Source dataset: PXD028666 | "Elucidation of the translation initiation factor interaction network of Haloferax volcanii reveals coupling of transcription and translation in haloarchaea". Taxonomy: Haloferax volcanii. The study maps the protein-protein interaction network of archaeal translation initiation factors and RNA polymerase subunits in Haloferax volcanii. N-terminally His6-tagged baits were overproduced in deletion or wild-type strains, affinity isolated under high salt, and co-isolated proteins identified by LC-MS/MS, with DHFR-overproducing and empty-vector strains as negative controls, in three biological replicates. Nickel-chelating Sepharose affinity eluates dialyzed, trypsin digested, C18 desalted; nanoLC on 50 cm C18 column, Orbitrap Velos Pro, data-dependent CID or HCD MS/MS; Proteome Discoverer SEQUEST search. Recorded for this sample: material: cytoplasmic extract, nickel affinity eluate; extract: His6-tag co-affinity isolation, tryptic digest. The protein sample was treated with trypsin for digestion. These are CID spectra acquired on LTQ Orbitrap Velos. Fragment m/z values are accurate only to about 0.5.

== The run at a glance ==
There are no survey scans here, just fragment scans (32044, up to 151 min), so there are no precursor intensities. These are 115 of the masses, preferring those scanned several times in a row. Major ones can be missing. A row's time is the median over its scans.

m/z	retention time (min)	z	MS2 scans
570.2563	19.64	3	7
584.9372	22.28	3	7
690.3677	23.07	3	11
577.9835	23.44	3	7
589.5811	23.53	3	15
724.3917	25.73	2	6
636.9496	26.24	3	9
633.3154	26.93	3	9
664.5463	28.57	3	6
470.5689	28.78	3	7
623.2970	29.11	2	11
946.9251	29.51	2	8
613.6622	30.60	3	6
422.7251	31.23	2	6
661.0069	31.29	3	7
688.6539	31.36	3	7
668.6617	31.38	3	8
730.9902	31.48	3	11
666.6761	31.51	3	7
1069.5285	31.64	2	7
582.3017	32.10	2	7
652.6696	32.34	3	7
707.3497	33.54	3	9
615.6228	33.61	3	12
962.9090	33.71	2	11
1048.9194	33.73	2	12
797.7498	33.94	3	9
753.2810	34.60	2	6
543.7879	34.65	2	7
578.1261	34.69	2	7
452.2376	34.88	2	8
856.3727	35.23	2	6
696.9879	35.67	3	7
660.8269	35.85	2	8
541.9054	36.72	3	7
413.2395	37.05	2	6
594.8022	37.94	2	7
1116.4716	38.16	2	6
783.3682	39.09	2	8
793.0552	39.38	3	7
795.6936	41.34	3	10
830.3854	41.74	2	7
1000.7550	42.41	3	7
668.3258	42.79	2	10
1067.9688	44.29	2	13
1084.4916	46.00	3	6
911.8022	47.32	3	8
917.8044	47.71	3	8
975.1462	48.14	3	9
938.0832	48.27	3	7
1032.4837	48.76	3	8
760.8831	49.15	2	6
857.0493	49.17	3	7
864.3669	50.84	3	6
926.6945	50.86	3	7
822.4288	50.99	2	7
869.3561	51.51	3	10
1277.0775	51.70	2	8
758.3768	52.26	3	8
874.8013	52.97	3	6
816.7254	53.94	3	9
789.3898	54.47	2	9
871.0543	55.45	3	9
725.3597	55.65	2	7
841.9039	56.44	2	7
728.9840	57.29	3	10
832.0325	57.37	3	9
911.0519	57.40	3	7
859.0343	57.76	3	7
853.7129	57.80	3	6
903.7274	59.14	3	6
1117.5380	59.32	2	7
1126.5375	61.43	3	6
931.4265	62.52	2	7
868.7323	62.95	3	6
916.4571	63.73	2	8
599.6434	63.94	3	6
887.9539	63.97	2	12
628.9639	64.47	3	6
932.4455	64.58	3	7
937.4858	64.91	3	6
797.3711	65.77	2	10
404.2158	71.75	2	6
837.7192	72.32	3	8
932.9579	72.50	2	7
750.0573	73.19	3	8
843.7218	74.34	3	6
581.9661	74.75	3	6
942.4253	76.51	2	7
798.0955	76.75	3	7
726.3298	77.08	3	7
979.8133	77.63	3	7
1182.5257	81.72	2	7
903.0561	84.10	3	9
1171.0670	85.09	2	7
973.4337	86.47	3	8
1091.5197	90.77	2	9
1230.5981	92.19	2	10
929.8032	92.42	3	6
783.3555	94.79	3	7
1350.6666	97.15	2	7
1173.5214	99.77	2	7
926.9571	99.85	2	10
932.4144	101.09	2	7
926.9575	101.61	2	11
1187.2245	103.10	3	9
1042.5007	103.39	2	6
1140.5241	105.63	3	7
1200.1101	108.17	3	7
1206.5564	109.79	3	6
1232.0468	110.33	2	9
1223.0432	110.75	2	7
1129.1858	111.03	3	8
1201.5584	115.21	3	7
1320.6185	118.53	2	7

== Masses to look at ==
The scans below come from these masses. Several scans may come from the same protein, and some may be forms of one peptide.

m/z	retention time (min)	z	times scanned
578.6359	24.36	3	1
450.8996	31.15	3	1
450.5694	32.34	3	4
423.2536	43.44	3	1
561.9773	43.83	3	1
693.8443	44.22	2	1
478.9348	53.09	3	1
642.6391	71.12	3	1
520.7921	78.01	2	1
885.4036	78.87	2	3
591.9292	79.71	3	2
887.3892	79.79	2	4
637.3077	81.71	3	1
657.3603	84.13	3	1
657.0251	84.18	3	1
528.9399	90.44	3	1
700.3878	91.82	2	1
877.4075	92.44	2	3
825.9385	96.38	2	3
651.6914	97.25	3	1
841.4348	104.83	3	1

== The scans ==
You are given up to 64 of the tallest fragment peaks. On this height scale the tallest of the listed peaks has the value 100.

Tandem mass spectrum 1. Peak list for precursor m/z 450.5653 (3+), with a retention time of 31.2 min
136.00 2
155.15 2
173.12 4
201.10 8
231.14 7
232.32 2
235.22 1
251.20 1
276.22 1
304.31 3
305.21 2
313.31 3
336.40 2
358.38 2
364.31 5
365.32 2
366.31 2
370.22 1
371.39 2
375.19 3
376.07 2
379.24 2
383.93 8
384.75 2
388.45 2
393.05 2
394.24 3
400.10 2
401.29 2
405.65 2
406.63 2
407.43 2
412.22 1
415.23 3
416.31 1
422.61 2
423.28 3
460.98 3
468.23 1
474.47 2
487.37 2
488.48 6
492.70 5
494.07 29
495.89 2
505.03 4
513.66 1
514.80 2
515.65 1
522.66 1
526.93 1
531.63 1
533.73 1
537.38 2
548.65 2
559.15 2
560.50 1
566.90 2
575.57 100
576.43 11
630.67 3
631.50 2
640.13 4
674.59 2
Assignments: b2 at 201.10, y2 at 304.31, b3 at 364.31, y3 at 375.19, y9++ at 494.07, y10++ at 575.57, y11++ at 640.13, y6 at 674.59
Candidate sequences:
#1 AEYVGRGELAER, probability 0.99

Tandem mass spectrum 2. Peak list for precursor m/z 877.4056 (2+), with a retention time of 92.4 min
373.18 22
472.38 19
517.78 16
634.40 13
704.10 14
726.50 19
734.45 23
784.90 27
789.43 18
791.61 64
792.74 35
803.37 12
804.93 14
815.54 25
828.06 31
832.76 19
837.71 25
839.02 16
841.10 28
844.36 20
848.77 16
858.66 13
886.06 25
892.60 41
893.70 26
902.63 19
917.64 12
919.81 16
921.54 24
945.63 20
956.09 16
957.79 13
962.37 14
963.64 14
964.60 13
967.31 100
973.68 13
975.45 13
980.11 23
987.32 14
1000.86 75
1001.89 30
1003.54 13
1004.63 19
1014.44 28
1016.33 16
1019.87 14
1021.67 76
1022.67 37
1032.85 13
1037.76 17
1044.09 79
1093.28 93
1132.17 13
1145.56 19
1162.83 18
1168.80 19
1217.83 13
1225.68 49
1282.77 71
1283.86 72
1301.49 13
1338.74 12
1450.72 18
Assignments: b4 at 373.18, b5 at 472.38, y6 at 734.45, y7 at 791.61, y7 isotope at 792.74, y8 at 892.60, y8 isotope at 893.70, b10 at 963.64, y9-NH3 at 1004.63, y9 at 1021.67, y9 isotope at 1022.67, y10 at 1168.80, y11 at 1225.68, y12 at 1282.77, y12 isotope at 1283.86, b15 at 1450.72
Candidate sequences:
#1 DAADVGGFETGSMVLER, probability 0.99

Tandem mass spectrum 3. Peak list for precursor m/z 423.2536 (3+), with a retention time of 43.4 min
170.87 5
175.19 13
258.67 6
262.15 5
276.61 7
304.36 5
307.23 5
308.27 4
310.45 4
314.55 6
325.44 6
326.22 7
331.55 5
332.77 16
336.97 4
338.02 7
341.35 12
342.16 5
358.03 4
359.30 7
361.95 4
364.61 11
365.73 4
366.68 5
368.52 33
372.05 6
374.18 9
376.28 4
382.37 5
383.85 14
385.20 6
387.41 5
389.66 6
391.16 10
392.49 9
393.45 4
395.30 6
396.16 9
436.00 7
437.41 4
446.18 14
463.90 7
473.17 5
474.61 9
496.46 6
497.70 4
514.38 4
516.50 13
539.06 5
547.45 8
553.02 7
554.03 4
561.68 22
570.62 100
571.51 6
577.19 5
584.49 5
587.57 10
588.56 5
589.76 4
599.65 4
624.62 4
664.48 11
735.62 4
Assignments: y1 at 175.19, y2 at 304.36, b6++ at 341.35, y4 at 516.50, y10-H2O++ at 561.68, y10++ at 570.62, y5 at 587.57, y5 isotope at 588.56
Candidate sequences:
#1 KGRPLEAVLER, probability 0.70

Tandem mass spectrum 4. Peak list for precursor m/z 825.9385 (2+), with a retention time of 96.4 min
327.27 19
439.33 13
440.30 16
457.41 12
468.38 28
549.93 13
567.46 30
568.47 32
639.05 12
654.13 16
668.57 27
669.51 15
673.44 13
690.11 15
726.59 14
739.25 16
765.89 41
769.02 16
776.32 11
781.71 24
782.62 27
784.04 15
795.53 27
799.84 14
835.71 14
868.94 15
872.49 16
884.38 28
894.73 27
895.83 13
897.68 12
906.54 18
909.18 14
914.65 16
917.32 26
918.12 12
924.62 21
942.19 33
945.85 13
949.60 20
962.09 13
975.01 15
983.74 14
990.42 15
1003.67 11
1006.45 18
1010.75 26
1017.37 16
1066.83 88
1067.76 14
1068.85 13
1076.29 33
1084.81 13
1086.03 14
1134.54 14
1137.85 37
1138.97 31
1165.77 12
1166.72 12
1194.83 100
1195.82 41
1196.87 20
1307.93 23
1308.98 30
Assignments: b4-NH3 at 327.27, b5-H2O at 439.33, b5-NH3 at 440.30, b5 at 457.41, y4 at 468.38, y5 or b7-H2O at 567.46, b7-NH3 at 568.47, y6 at 668.57, y6 isotope at 669.51, y14++ at 690.11, y7 at 781.71, y8 at 894.73, y8 isotope at 895.83, b11 at 983.74, y10 at 1066.83, b12 at 1084.81, y11 at 1137.85, y11 isotope at 1138.97, b13-H2O at 1165.77, y12 at 1194.83, y12 isotope at 1195.82, y13 at 1307.93
Candidate sequences:
#1 GNTAIGAGDLLTVYSAK, probability 0.99

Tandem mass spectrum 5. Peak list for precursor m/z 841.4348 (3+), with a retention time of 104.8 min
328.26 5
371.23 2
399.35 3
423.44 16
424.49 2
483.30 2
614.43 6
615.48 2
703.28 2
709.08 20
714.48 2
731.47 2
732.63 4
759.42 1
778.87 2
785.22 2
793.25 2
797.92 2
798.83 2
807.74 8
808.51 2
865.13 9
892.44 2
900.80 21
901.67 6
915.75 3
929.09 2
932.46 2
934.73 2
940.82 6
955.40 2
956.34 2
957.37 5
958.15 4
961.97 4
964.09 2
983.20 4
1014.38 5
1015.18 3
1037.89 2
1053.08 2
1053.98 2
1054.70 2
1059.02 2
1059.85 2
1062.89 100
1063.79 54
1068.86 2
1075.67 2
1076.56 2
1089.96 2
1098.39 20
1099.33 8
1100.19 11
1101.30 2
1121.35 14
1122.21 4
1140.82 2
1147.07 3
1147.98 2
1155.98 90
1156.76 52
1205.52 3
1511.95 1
Assignments: b3 at 328.26, b4 at 399.35, y6 at 614.43, y6 isotope at 615.48, y20+++ at 709.08, y13++ at 714.48, y21+++ at 732.63, y15++ at 807.74, y16++ at 865.13, y17++ at 900.80, y18++ at 957.37, y19++ at 1014.38, y20++ at 1062.89, y21++ at 1098.39, y22++ at 1155.98
Candidate sequences:
#1 LVDAPNLADGEAIMRVQDAGLKPE, probability 0.99

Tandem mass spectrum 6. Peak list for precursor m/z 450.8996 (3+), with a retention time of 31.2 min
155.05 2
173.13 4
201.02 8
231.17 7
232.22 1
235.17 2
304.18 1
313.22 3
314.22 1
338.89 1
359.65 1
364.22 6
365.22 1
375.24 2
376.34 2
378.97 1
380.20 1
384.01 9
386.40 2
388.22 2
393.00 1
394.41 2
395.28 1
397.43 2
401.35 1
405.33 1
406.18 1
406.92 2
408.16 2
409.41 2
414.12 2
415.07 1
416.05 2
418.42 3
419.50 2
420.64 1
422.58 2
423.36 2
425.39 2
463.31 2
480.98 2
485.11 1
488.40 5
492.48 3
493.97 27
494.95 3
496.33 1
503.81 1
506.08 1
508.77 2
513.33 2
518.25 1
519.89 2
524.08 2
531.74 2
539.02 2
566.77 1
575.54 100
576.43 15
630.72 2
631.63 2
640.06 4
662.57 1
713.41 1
Assignments: a2 at 173.13, b2 at 201.02, b3 at 364.22, b3 isotope at 365.22, y10+++ at 384.01, y9++ at 493.97, b10++ at 524.08, y10++ at 575.54, y11++ at 640.06
Candidate sequences:
#1 AEYVGRGELAER as its M+1 isotope, probability 0.99

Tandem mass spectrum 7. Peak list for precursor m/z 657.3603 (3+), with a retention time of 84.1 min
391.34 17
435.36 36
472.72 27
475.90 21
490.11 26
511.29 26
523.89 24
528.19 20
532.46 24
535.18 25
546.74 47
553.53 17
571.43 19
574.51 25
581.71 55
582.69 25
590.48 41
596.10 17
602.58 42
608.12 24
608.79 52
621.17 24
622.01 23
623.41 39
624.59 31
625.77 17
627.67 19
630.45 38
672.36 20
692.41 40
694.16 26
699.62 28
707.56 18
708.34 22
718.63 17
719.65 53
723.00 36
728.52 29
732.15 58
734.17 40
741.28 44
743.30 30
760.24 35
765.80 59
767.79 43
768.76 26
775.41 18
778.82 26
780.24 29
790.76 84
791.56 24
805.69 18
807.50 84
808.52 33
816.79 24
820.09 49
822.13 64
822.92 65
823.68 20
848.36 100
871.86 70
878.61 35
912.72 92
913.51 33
Assignments: y3 at 435.36, b9++ at 490.11, b10++ at 546.74, y10++ or a5 at 553.53, y6 at 692.41, y7 at 807.50, y7 isotope at 808.52, y8 at 878.61
Candidate sequences:
#1 IVRLVDAPNLADGEAIM[Oxidation]R as its M+1 isotope, probability 0.90
#2 IVRLVDAPN[Deamidated]LADGEAIM[Oxidation]R, probability 0.05

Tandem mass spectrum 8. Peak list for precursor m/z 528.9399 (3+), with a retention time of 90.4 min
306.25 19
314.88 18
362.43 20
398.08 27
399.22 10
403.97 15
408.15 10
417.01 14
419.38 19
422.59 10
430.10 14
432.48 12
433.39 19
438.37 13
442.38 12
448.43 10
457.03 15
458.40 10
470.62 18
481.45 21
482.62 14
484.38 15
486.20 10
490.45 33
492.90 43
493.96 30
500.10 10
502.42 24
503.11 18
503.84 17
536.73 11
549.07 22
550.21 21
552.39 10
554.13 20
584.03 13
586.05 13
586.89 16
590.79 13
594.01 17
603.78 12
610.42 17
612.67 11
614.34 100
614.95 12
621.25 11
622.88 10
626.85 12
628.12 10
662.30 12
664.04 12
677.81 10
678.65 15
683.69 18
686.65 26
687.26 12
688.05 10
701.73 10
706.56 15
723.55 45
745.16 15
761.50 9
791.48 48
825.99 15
Assignments: y2 at 306.25, b7++ at 362.43, y3 at 419.38, y4 at 490.45, b12++ at 584.03, y11++ at 594.01, b6 at 610.42, b7 at 723.55, y7 at 791.48
Candidate sequences:
#1 LVDAPNLADGEAIMR, probability 0.99

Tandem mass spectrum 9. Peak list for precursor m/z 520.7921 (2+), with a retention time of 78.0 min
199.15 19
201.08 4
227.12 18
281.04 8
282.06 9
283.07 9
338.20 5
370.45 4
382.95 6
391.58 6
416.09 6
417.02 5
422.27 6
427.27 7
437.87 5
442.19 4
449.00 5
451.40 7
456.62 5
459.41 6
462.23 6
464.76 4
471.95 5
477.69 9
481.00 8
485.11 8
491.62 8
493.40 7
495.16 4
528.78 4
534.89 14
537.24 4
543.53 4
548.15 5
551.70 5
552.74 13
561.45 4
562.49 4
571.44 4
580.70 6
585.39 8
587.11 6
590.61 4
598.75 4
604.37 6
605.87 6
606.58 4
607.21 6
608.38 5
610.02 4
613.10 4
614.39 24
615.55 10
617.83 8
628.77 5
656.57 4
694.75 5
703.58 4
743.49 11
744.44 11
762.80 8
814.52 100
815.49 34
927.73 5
Assignments: a2 at 199.15, b2 at 227.12, y2 at 338.20, b4 at 427.27, y3 at 451.40, y4 at 614.39, y4 isotope at 615.55, b6 at 703.58, y5 at 743.49, y6 at 814.52, y6 isotope at 815.49
Candidate sequences:
#1 LIAEYLYR, probability 0.99

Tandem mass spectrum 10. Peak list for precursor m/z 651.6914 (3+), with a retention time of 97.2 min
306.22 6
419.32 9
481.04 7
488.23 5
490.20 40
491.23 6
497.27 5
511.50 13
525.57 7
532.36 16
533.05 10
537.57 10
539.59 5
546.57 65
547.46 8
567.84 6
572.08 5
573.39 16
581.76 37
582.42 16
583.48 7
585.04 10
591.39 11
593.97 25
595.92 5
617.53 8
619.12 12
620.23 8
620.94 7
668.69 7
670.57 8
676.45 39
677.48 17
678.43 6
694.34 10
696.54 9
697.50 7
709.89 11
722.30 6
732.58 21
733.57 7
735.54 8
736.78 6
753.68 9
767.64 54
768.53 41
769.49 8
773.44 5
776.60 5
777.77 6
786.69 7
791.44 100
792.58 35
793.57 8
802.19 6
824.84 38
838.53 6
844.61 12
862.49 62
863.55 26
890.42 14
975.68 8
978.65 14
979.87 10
Against scan 8, this peptide measures about 368.25 Da heavier. Recurring here: that scan's y2, y3, y7 and y11++. Shifted by that mass, divided by the ion's charge: that scan's b6 to 978.65 (b9 here), b7++ to 546.57 (b10++ here).
Assignments: y2 at 306.22, y3 at 419.32, y9++ at 488.23, y4 or b9++ at 490.20, b10-H2O++ at 537.57, b10++ at 546.57, b11++ or b5 at 581.76, y11-H2O++ at 585.04, y11++ at 593.97, y6 at 676.45, y6 isotope at 677.48, b6 at 696.54, b14++ at 732.58, b7 at 767.64, y7-H2O at 773.44, y7 at 791.44, y7 isotope at 792.58, b16++ at 824.84, y8 at 862.49, y8 isotope at 863.55, b17++ at 890.42, y9 at 975.68, b9 at 978.65
Candidate sequences:
#1 IVRLVDAPNLADGEAIMR, probability 0.99

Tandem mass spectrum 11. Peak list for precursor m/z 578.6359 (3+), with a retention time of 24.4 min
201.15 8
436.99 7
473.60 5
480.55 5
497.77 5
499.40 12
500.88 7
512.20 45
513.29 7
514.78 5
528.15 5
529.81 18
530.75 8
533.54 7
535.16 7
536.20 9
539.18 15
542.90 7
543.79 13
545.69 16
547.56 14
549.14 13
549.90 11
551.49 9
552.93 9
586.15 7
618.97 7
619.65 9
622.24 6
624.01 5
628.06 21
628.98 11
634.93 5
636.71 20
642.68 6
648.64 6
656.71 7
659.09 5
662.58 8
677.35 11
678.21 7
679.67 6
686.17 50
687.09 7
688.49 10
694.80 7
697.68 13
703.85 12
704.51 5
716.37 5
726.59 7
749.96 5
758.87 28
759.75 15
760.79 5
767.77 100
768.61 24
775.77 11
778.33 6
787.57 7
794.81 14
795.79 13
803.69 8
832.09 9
Against scan 1, the neutral mass is about 384.21 Da heavier. Recurring here: that scan's b2. Moved by the same mass, divided by the ion's charge: that scan's y2 to 688.49 (y5 here), y9++ to 686.17 (y12++ here), y10++ to 767.77 (y13++ here), y11++ to 832.09 (y14++ here).
Assignments: b2 at 201.15, y7++ at 436.99, y13+++ at 512.20, y9++ at 529.81, y11++ at 636.71, y12++ at 686.17, y5 at 688.49, y13++ at 767.77, b14++ at 794.81, y14++ at 832.09
Candidate sequences:
#1 AEYVGRGELAERQQK, probability 0.99

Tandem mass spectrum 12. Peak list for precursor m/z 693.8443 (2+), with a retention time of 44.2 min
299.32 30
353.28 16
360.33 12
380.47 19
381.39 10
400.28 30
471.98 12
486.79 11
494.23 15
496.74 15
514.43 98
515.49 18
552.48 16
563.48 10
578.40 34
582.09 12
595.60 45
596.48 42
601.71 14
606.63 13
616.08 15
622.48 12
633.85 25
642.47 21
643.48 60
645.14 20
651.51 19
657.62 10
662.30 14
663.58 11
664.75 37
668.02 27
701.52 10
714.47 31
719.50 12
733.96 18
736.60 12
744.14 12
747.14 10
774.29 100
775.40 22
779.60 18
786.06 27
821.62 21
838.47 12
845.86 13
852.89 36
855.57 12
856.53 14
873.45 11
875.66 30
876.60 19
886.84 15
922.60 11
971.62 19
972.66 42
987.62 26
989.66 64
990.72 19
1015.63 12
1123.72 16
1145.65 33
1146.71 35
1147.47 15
Assignments: b3 at 299.32, y3 at 400.28, y4 at 514.43, y4 isotope at 515.49, y5 at 643.48, b8-H2O at 855.57, b8-NH3 at 856.53, y7 at 875.66, y7 isotope at 876.60, y8-H2O at 971.62, b9 at 987.62, y8 at 989.66, y8 isotope at 990.72, y10 at 1145.65
Candidate sequences:
#1 QIGVNTMENPQR, probability 0.99

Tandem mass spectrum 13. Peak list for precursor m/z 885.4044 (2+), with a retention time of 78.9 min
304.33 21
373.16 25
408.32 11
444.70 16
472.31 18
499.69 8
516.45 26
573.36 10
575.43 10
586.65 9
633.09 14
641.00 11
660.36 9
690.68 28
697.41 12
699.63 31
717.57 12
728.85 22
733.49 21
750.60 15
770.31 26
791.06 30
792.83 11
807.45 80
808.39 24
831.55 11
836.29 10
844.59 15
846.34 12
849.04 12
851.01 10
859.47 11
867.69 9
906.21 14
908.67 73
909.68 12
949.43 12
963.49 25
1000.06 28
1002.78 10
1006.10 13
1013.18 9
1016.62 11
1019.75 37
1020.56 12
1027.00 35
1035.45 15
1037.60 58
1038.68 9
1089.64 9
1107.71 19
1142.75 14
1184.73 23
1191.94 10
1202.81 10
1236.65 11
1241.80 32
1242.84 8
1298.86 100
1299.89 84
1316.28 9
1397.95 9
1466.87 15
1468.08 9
Compared with scan 2, the neutral mass is about 16.00 Da heavier. The peaks in common include that scan's b4, b5 and b10. Moved by the same mass: scan 2's b15 to 1466.87, y6 to 750.60, y7 to 807.45, y8 to 908.67, y9 to 1037.60.
Assignments: y2 at 304.33, b4 at 373.16, b5 at 472.31, y4 at 516.45, y13++ at 699.63, b8 at 733.49, y6 at 750.60, y15++ at 792.83, y7 at 807.45, y7 isotope at 808.39, b9-H2O at 844.59, y8 at 908.67, y8 isotope at 909.68, b10 at 963.49, y9 at 1037.60, y9 isotope at 1038.68, b12-H2O at 1089.64, b12 at 1107.71, y10 at 1184.73, b13-H2O at 1236.65, y11 at 1241.80, y11 isotope at 1242.84, y12 at 1298.86, y12 isotope at 1299.89, y13 at 1397.95, b15 at 1466.87
Candidate sequences:
#1 DAADVGGFETGSM[Oxidation]VLER, probability 0.99

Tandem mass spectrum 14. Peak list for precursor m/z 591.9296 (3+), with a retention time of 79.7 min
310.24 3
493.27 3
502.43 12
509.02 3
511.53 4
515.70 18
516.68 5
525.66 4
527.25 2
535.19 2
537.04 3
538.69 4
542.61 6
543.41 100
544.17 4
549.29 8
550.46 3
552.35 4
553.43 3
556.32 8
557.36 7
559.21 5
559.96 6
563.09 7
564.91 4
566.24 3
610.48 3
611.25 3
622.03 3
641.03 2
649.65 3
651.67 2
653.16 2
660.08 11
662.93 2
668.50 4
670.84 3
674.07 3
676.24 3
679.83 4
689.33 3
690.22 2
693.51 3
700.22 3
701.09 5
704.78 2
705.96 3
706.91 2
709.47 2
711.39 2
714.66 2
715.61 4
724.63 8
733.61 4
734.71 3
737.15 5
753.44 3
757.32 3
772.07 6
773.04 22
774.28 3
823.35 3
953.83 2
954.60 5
Assignments: y8++ at 502.43, y13+++ at 515.70, y14-H2O+++ at 543.41, y11++ at 660.08, y5 at 700.22, y6 at 757.32, y13++ at 773.04
Candidate sequences:
#1 GATPEVTDVFGHYEDH, probability 0.99

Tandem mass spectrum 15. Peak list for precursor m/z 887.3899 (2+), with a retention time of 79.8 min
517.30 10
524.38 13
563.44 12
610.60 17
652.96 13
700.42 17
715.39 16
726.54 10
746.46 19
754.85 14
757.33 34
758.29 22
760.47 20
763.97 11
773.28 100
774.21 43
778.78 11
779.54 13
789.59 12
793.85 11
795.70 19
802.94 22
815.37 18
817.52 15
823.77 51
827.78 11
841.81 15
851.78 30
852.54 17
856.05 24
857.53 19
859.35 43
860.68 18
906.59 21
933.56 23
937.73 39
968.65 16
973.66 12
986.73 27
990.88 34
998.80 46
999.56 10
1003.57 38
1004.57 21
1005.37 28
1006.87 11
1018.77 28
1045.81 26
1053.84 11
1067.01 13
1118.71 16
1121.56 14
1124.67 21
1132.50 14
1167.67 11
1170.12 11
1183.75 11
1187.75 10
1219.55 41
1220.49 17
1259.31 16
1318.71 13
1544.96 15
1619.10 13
Same neutral mass as scan 14, at another charge and at about the same time. Recurring here: that scan's y5, y6 and y13++.
Assignments: y4 at 563.44, y5 at 700.42, y6 at 757.33, y6 isotope at 758.29, y13++ at 773.28, y14++ at 823.77, y15++ at 859.35, y8 at 1003.57, y8 isotope at 1004.57, y9 at 1118.71, y10 at 1219.55, y10 isotope at 1220.49, y11 at 1318.71
Candidate sequences:
#1 GATPEVTDVFGHYEDH, probability 0.99

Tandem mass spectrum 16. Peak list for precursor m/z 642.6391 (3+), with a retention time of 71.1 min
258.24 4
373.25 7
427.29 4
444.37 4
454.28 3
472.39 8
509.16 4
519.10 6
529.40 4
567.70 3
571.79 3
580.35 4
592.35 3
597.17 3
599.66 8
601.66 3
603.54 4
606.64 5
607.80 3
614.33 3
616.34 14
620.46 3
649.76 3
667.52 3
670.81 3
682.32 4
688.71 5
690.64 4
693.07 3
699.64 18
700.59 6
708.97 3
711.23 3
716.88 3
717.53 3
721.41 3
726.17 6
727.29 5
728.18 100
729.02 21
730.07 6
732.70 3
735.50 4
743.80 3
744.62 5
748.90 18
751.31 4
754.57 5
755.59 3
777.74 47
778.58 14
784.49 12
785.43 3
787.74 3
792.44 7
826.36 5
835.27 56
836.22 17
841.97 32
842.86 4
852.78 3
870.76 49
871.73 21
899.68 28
Against scan 13, the neutral mass is about 156.10 Da heavier. The peaks in common include that scan's b4 and b5. Moved by the same mass, divided by the ion's charge: that scan's y13++ to 777.74 (y14++ here), y15++ to 870.76 (y16++ here).
Assignments: b3 at 258.24, b4 at 373.25, b5 at 472.39, y12++ at 699.64, y13++ at 728.18, y14++ at 777.74, y15++ at 835.27, y16++ at 870.76
Candidate sequences:
#1 DAADVGGFETGSM[Oxidation]VLERR, probability 0.90

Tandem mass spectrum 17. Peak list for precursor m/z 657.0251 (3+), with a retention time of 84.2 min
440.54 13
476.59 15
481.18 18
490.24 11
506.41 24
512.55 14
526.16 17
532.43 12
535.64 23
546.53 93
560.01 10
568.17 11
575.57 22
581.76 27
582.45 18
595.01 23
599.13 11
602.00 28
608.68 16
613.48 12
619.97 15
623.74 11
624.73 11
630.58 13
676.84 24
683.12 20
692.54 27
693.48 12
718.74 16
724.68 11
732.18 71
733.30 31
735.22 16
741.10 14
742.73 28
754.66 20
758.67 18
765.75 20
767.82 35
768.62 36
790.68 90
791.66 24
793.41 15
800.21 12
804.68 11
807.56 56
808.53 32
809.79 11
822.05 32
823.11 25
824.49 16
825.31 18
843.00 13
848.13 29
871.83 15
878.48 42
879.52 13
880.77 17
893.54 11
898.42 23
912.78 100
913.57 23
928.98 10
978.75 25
Relative to scan 10, the neutral mass is about 16.00 Da heavier. Recurring here: that scan's b9 and b10++. Moved by the same mass, divided by the ion's charge: scan 10's b17++ to 898.42, y6 to 692.54, y7 to 807.56, y8 to 878.48, y11++ to 602.00.
Assignments: b9++ at 490.24, y4 at 506.41, b10++ at 546.53, y11++ at 602.00, y6 at 692.54, y6 isotope at 693.48, b15++ or b7 at 767.82, y7 at 807.56, y7 isotope at 808.53, y8 at 878.48, y8 isotope at 879.52, b17++ at 898.42, b9 at 978.75
Candidate sequences:
#1 IVRLVDAPNLADGEAIM[Oxidation]R, probability 0.99

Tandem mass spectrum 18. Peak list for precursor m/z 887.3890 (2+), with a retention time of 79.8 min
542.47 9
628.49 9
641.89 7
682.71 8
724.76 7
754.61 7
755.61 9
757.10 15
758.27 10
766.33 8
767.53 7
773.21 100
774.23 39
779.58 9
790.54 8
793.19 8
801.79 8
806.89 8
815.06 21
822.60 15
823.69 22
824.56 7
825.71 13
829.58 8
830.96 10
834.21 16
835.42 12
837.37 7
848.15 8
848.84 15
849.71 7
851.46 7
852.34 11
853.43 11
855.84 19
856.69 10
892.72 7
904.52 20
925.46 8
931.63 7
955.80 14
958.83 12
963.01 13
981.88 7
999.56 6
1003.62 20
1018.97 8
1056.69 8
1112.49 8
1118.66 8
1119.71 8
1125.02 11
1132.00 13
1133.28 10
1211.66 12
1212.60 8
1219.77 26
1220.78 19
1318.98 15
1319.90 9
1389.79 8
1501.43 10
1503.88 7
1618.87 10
The same precursor as scan 15 and at about the same time. The peaks in common include scan 15's y8, y9, y10, y13++ and y14++.
Assignments: a7 at 628.49, y12++ at 724.76, y13++ at 773.21, y14++ at 823.69, y7 at 904.52, b10-H2O at 999.56, y8 at 1003.62, b11-H2O at 1056.69, y9 at 1118.66, b12 at 1211.66, b12 isotope at 1212.60, y10 at 1219.77, y10 isotope at 1220.78, b14 at 1503.88, b15 at 1618.87
Candidate sequences:
#1 GATPEVTDVFGHYEDH, probability 0.99

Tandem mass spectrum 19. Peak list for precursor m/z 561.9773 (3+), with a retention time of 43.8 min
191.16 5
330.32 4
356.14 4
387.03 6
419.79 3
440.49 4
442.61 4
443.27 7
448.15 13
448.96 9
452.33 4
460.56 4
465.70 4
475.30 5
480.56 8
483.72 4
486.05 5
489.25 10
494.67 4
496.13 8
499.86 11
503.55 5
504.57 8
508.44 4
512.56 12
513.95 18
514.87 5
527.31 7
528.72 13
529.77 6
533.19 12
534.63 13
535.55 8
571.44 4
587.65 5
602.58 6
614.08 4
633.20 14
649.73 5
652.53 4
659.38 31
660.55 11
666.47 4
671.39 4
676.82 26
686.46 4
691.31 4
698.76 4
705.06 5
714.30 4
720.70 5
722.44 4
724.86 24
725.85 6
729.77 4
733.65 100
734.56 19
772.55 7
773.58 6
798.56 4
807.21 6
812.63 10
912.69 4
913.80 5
Assignments: a2 at 191.16, y7++ at 387.03, y4 at 475.30, b9-H2O++ at 504.57, y11++ at 633.20, y6 at 659.38, y6 isotope at 660.55, b6 at 671.39, y12++ at 676.82, y13++ at 733.65, y7 at 772.55, y14++ at 807.21
Candidate sequences:
#1 AFNSNHQILLAEKAK, probability 0.99

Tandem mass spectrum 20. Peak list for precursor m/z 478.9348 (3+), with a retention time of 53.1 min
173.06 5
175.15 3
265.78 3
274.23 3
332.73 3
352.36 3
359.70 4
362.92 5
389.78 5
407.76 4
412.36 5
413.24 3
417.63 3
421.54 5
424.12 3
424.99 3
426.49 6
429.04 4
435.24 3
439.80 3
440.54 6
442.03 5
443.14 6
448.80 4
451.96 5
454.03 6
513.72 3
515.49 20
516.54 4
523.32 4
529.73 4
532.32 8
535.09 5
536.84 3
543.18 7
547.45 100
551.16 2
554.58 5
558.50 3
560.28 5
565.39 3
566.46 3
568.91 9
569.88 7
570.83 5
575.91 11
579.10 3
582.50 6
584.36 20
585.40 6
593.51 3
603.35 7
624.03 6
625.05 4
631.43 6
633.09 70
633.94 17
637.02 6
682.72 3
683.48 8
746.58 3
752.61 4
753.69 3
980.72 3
Assignments: y1 at 175.15, y9++ at 568.91, y4 at 584.36, y4 isotope at 585.40, y10++ at 633.09, b7 at 752.61
Candidate sequences:
#1 AVKRPSIVDYMR, probability 0.99

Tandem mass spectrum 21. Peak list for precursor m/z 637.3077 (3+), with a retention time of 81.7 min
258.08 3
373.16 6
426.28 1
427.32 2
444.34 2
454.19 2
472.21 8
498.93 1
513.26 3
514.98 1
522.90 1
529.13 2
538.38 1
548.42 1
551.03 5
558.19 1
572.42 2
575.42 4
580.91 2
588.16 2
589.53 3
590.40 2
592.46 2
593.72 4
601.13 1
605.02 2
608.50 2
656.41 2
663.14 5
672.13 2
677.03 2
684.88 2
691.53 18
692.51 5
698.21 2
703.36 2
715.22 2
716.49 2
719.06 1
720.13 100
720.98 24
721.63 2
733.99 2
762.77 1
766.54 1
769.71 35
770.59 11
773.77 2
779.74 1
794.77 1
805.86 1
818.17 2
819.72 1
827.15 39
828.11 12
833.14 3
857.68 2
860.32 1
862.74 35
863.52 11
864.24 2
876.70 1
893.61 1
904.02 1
Relative to scan 16, the neutral mass is about 15.99 Da lighter. The peaks in common include scan 16's b3, b4 and b5. Moved by the same mass, divided by the ion's charge: scan 16's y12++ to 691.53, y13++ to 720.13, y14++ to 769.71, y15++ to 827.15, y16++ to 862.74.
Assignments: b3 at 258.08, b4 at 373.16, b5-H2O at 454.19, b5 at 472.21, y16+++ at 575.42, y10++ at 589.53, y11++ at 663.14, y12++ at 691.53, b8-H2O at 715.22, y13++ at 720.13, y14++ at 769.71, y15++ at 827.15, y16++ at 862.74
Candidate sequences:
#1 DAADVGGFETGSMVLERR, probability 0.90

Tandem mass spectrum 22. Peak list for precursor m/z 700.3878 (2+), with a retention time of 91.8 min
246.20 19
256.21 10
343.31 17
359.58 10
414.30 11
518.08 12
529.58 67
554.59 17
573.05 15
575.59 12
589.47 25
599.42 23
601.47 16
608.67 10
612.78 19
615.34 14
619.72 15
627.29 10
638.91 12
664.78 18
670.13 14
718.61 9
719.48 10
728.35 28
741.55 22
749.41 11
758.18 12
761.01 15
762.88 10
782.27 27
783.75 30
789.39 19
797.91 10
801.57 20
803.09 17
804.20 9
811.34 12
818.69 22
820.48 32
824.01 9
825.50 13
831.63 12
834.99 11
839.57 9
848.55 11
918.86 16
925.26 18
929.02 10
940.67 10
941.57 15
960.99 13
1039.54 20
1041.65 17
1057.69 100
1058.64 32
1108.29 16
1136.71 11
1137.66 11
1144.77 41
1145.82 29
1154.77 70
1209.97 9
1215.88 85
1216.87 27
Assignments: y2 at 246.20, b3 at 256.21, b4 at 343.31, y9++ at 529.58, y10++ at 573.05, y5 at 589.47, y11++ at 608.67, y6 at 718.61, y7 at 831.63, b10 at 1041.65, y9 at 1057.69, y9 isotope at 1058.64, b11-H2O at 1136.71, y10 at 1144.77, y10 isotope at 1145.82, b11 at 1154.77, y11 at 1215.88, y11 isotope at 1216.87
Candidate sequences:
#1 AIASPELETELKV, probability 0.99

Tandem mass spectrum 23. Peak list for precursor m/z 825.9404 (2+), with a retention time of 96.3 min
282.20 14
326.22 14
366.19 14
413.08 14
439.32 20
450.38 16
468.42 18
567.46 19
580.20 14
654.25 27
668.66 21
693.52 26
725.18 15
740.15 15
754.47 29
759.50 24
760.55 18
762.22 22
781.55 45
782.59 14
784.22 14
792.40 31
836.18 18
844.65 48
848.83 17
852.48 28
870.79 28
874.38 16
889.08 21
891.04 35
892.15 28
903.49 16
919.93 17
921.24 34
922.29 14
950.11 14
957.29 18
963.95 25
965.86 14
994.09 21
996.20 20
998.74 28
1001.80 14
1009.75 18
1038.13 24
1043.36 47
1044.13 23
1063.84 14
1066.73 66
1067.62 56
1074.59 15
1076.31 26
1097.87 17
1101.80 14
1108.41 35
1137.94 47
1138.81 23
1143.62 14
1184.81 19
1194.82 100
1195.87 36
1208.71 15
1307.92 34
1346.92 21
The same precursor as scan 4 and at about the same time. Recurring here: that scan's y4, y6, y7, y10, y11, y12 and y13.
Assignments: b4-H2O at 326.22, b5-H2O at 439.32, y4-H2O at 450.38, y4 at 468.42, y5 or b7-H2O at 567.46, y6 at 668.66, y7 at 781.55, y7 isotope at 782.59, y9 at 1009.75, y10 at 1066.73, y10 isotope at 1067.62, y11 at 1137.94, y11 isotope at 1138.81, y12 at 1194.82, y12 isotope at 1195.87, y13 at 1307.92, b14 at 1346.92
Candidate sequences:
#1 GNTAIGAGDLLTVYSAK, probability 0.99

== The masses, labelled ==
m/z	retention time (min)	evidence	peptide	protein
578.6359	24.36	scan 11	AEYVGRGELAERQQK	radA
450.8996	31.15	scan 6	AEYVGRGELAER as its M+1 isotope	radA
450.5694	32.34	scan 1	AEYVGRGELAER	radA
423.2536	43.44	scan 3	KGRPLEAVLER (uncertain)	ATP phosphoribosyltransferase (A0A6C0UWD1), if the peptide is right
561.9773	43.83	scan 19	AFNSNHQILLAEKAK	radA
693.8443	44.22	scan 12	QIGVNTMENPQR	TrkA family potassium uptake protein (A0A8T5D1W3)
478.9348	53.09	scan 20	AVKRPSIVDYMR	TrkA family potassium uptake protein (A0A8T5D1W3)
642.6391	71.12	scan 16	DAADVGGFETGSM[Oxidation]VLERR	radA
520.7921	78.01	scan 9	LIAEYLYR	TrkA family potassium uptake protein (A0A8T5D1W3)
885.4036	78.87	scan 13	DAADVGGFETGSM[Oxidation]VLER	radA
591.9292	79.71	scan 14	GATPEVTDVFGHYEDH	TrkA family potassium uptake protein (A0A8T5D1W3)
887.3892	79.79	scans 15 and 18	GATPEVTDVFGHYEDH	TrkA family potassium uptake protein (A0A8T5D1W3)
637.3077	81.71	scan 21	DAADVGGFETGSMVLERR	radA
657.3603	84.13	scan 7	IVRLVDAPNLADGEAIM[Oxidation]R as its M+1 isotope	radA
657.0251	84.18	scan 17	IVRLVDAPNLADGEAIM[Oxidation]R	radA
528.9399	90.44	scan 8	LVDAPNLADGEAIMR	radA
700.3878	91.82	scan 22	AIASPELETELKV	ATP phosphoribosyltransferase (A0A6C0UWD1)
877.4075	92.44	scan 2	DAADVGGFETGSMVLER	radA
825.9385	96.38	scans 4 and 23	GNTAIGAGDLLTVYSAK	TrkA family potassium uptake protein (A0A8T5D1W3)
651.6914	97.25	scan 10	IVRLVDAPNLADGEAIMR	radA
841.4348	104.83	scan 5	LVDAPNLADGEAIMRVQDAGLKPE	radA

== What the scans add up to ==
- Scans 1, 2, 5, 6, 7, 8, 10, 11, 13, 16, 17, 19 and 21: 8 peptides of DNA repair and recombination protein RadA (radA, Q48328). These scans cover residues 59-76, 198-212, 239-253 and 317-343 of its 343 residues.
- Scans 4, 9, 12, 14, 15, 18, 20 and 23: 5 peptides of TrkA family potassium uptake protein (GOC85_05230, A0A8T5D1W3). These scans cover residues 109-140 and 194-226 of its 226 residues.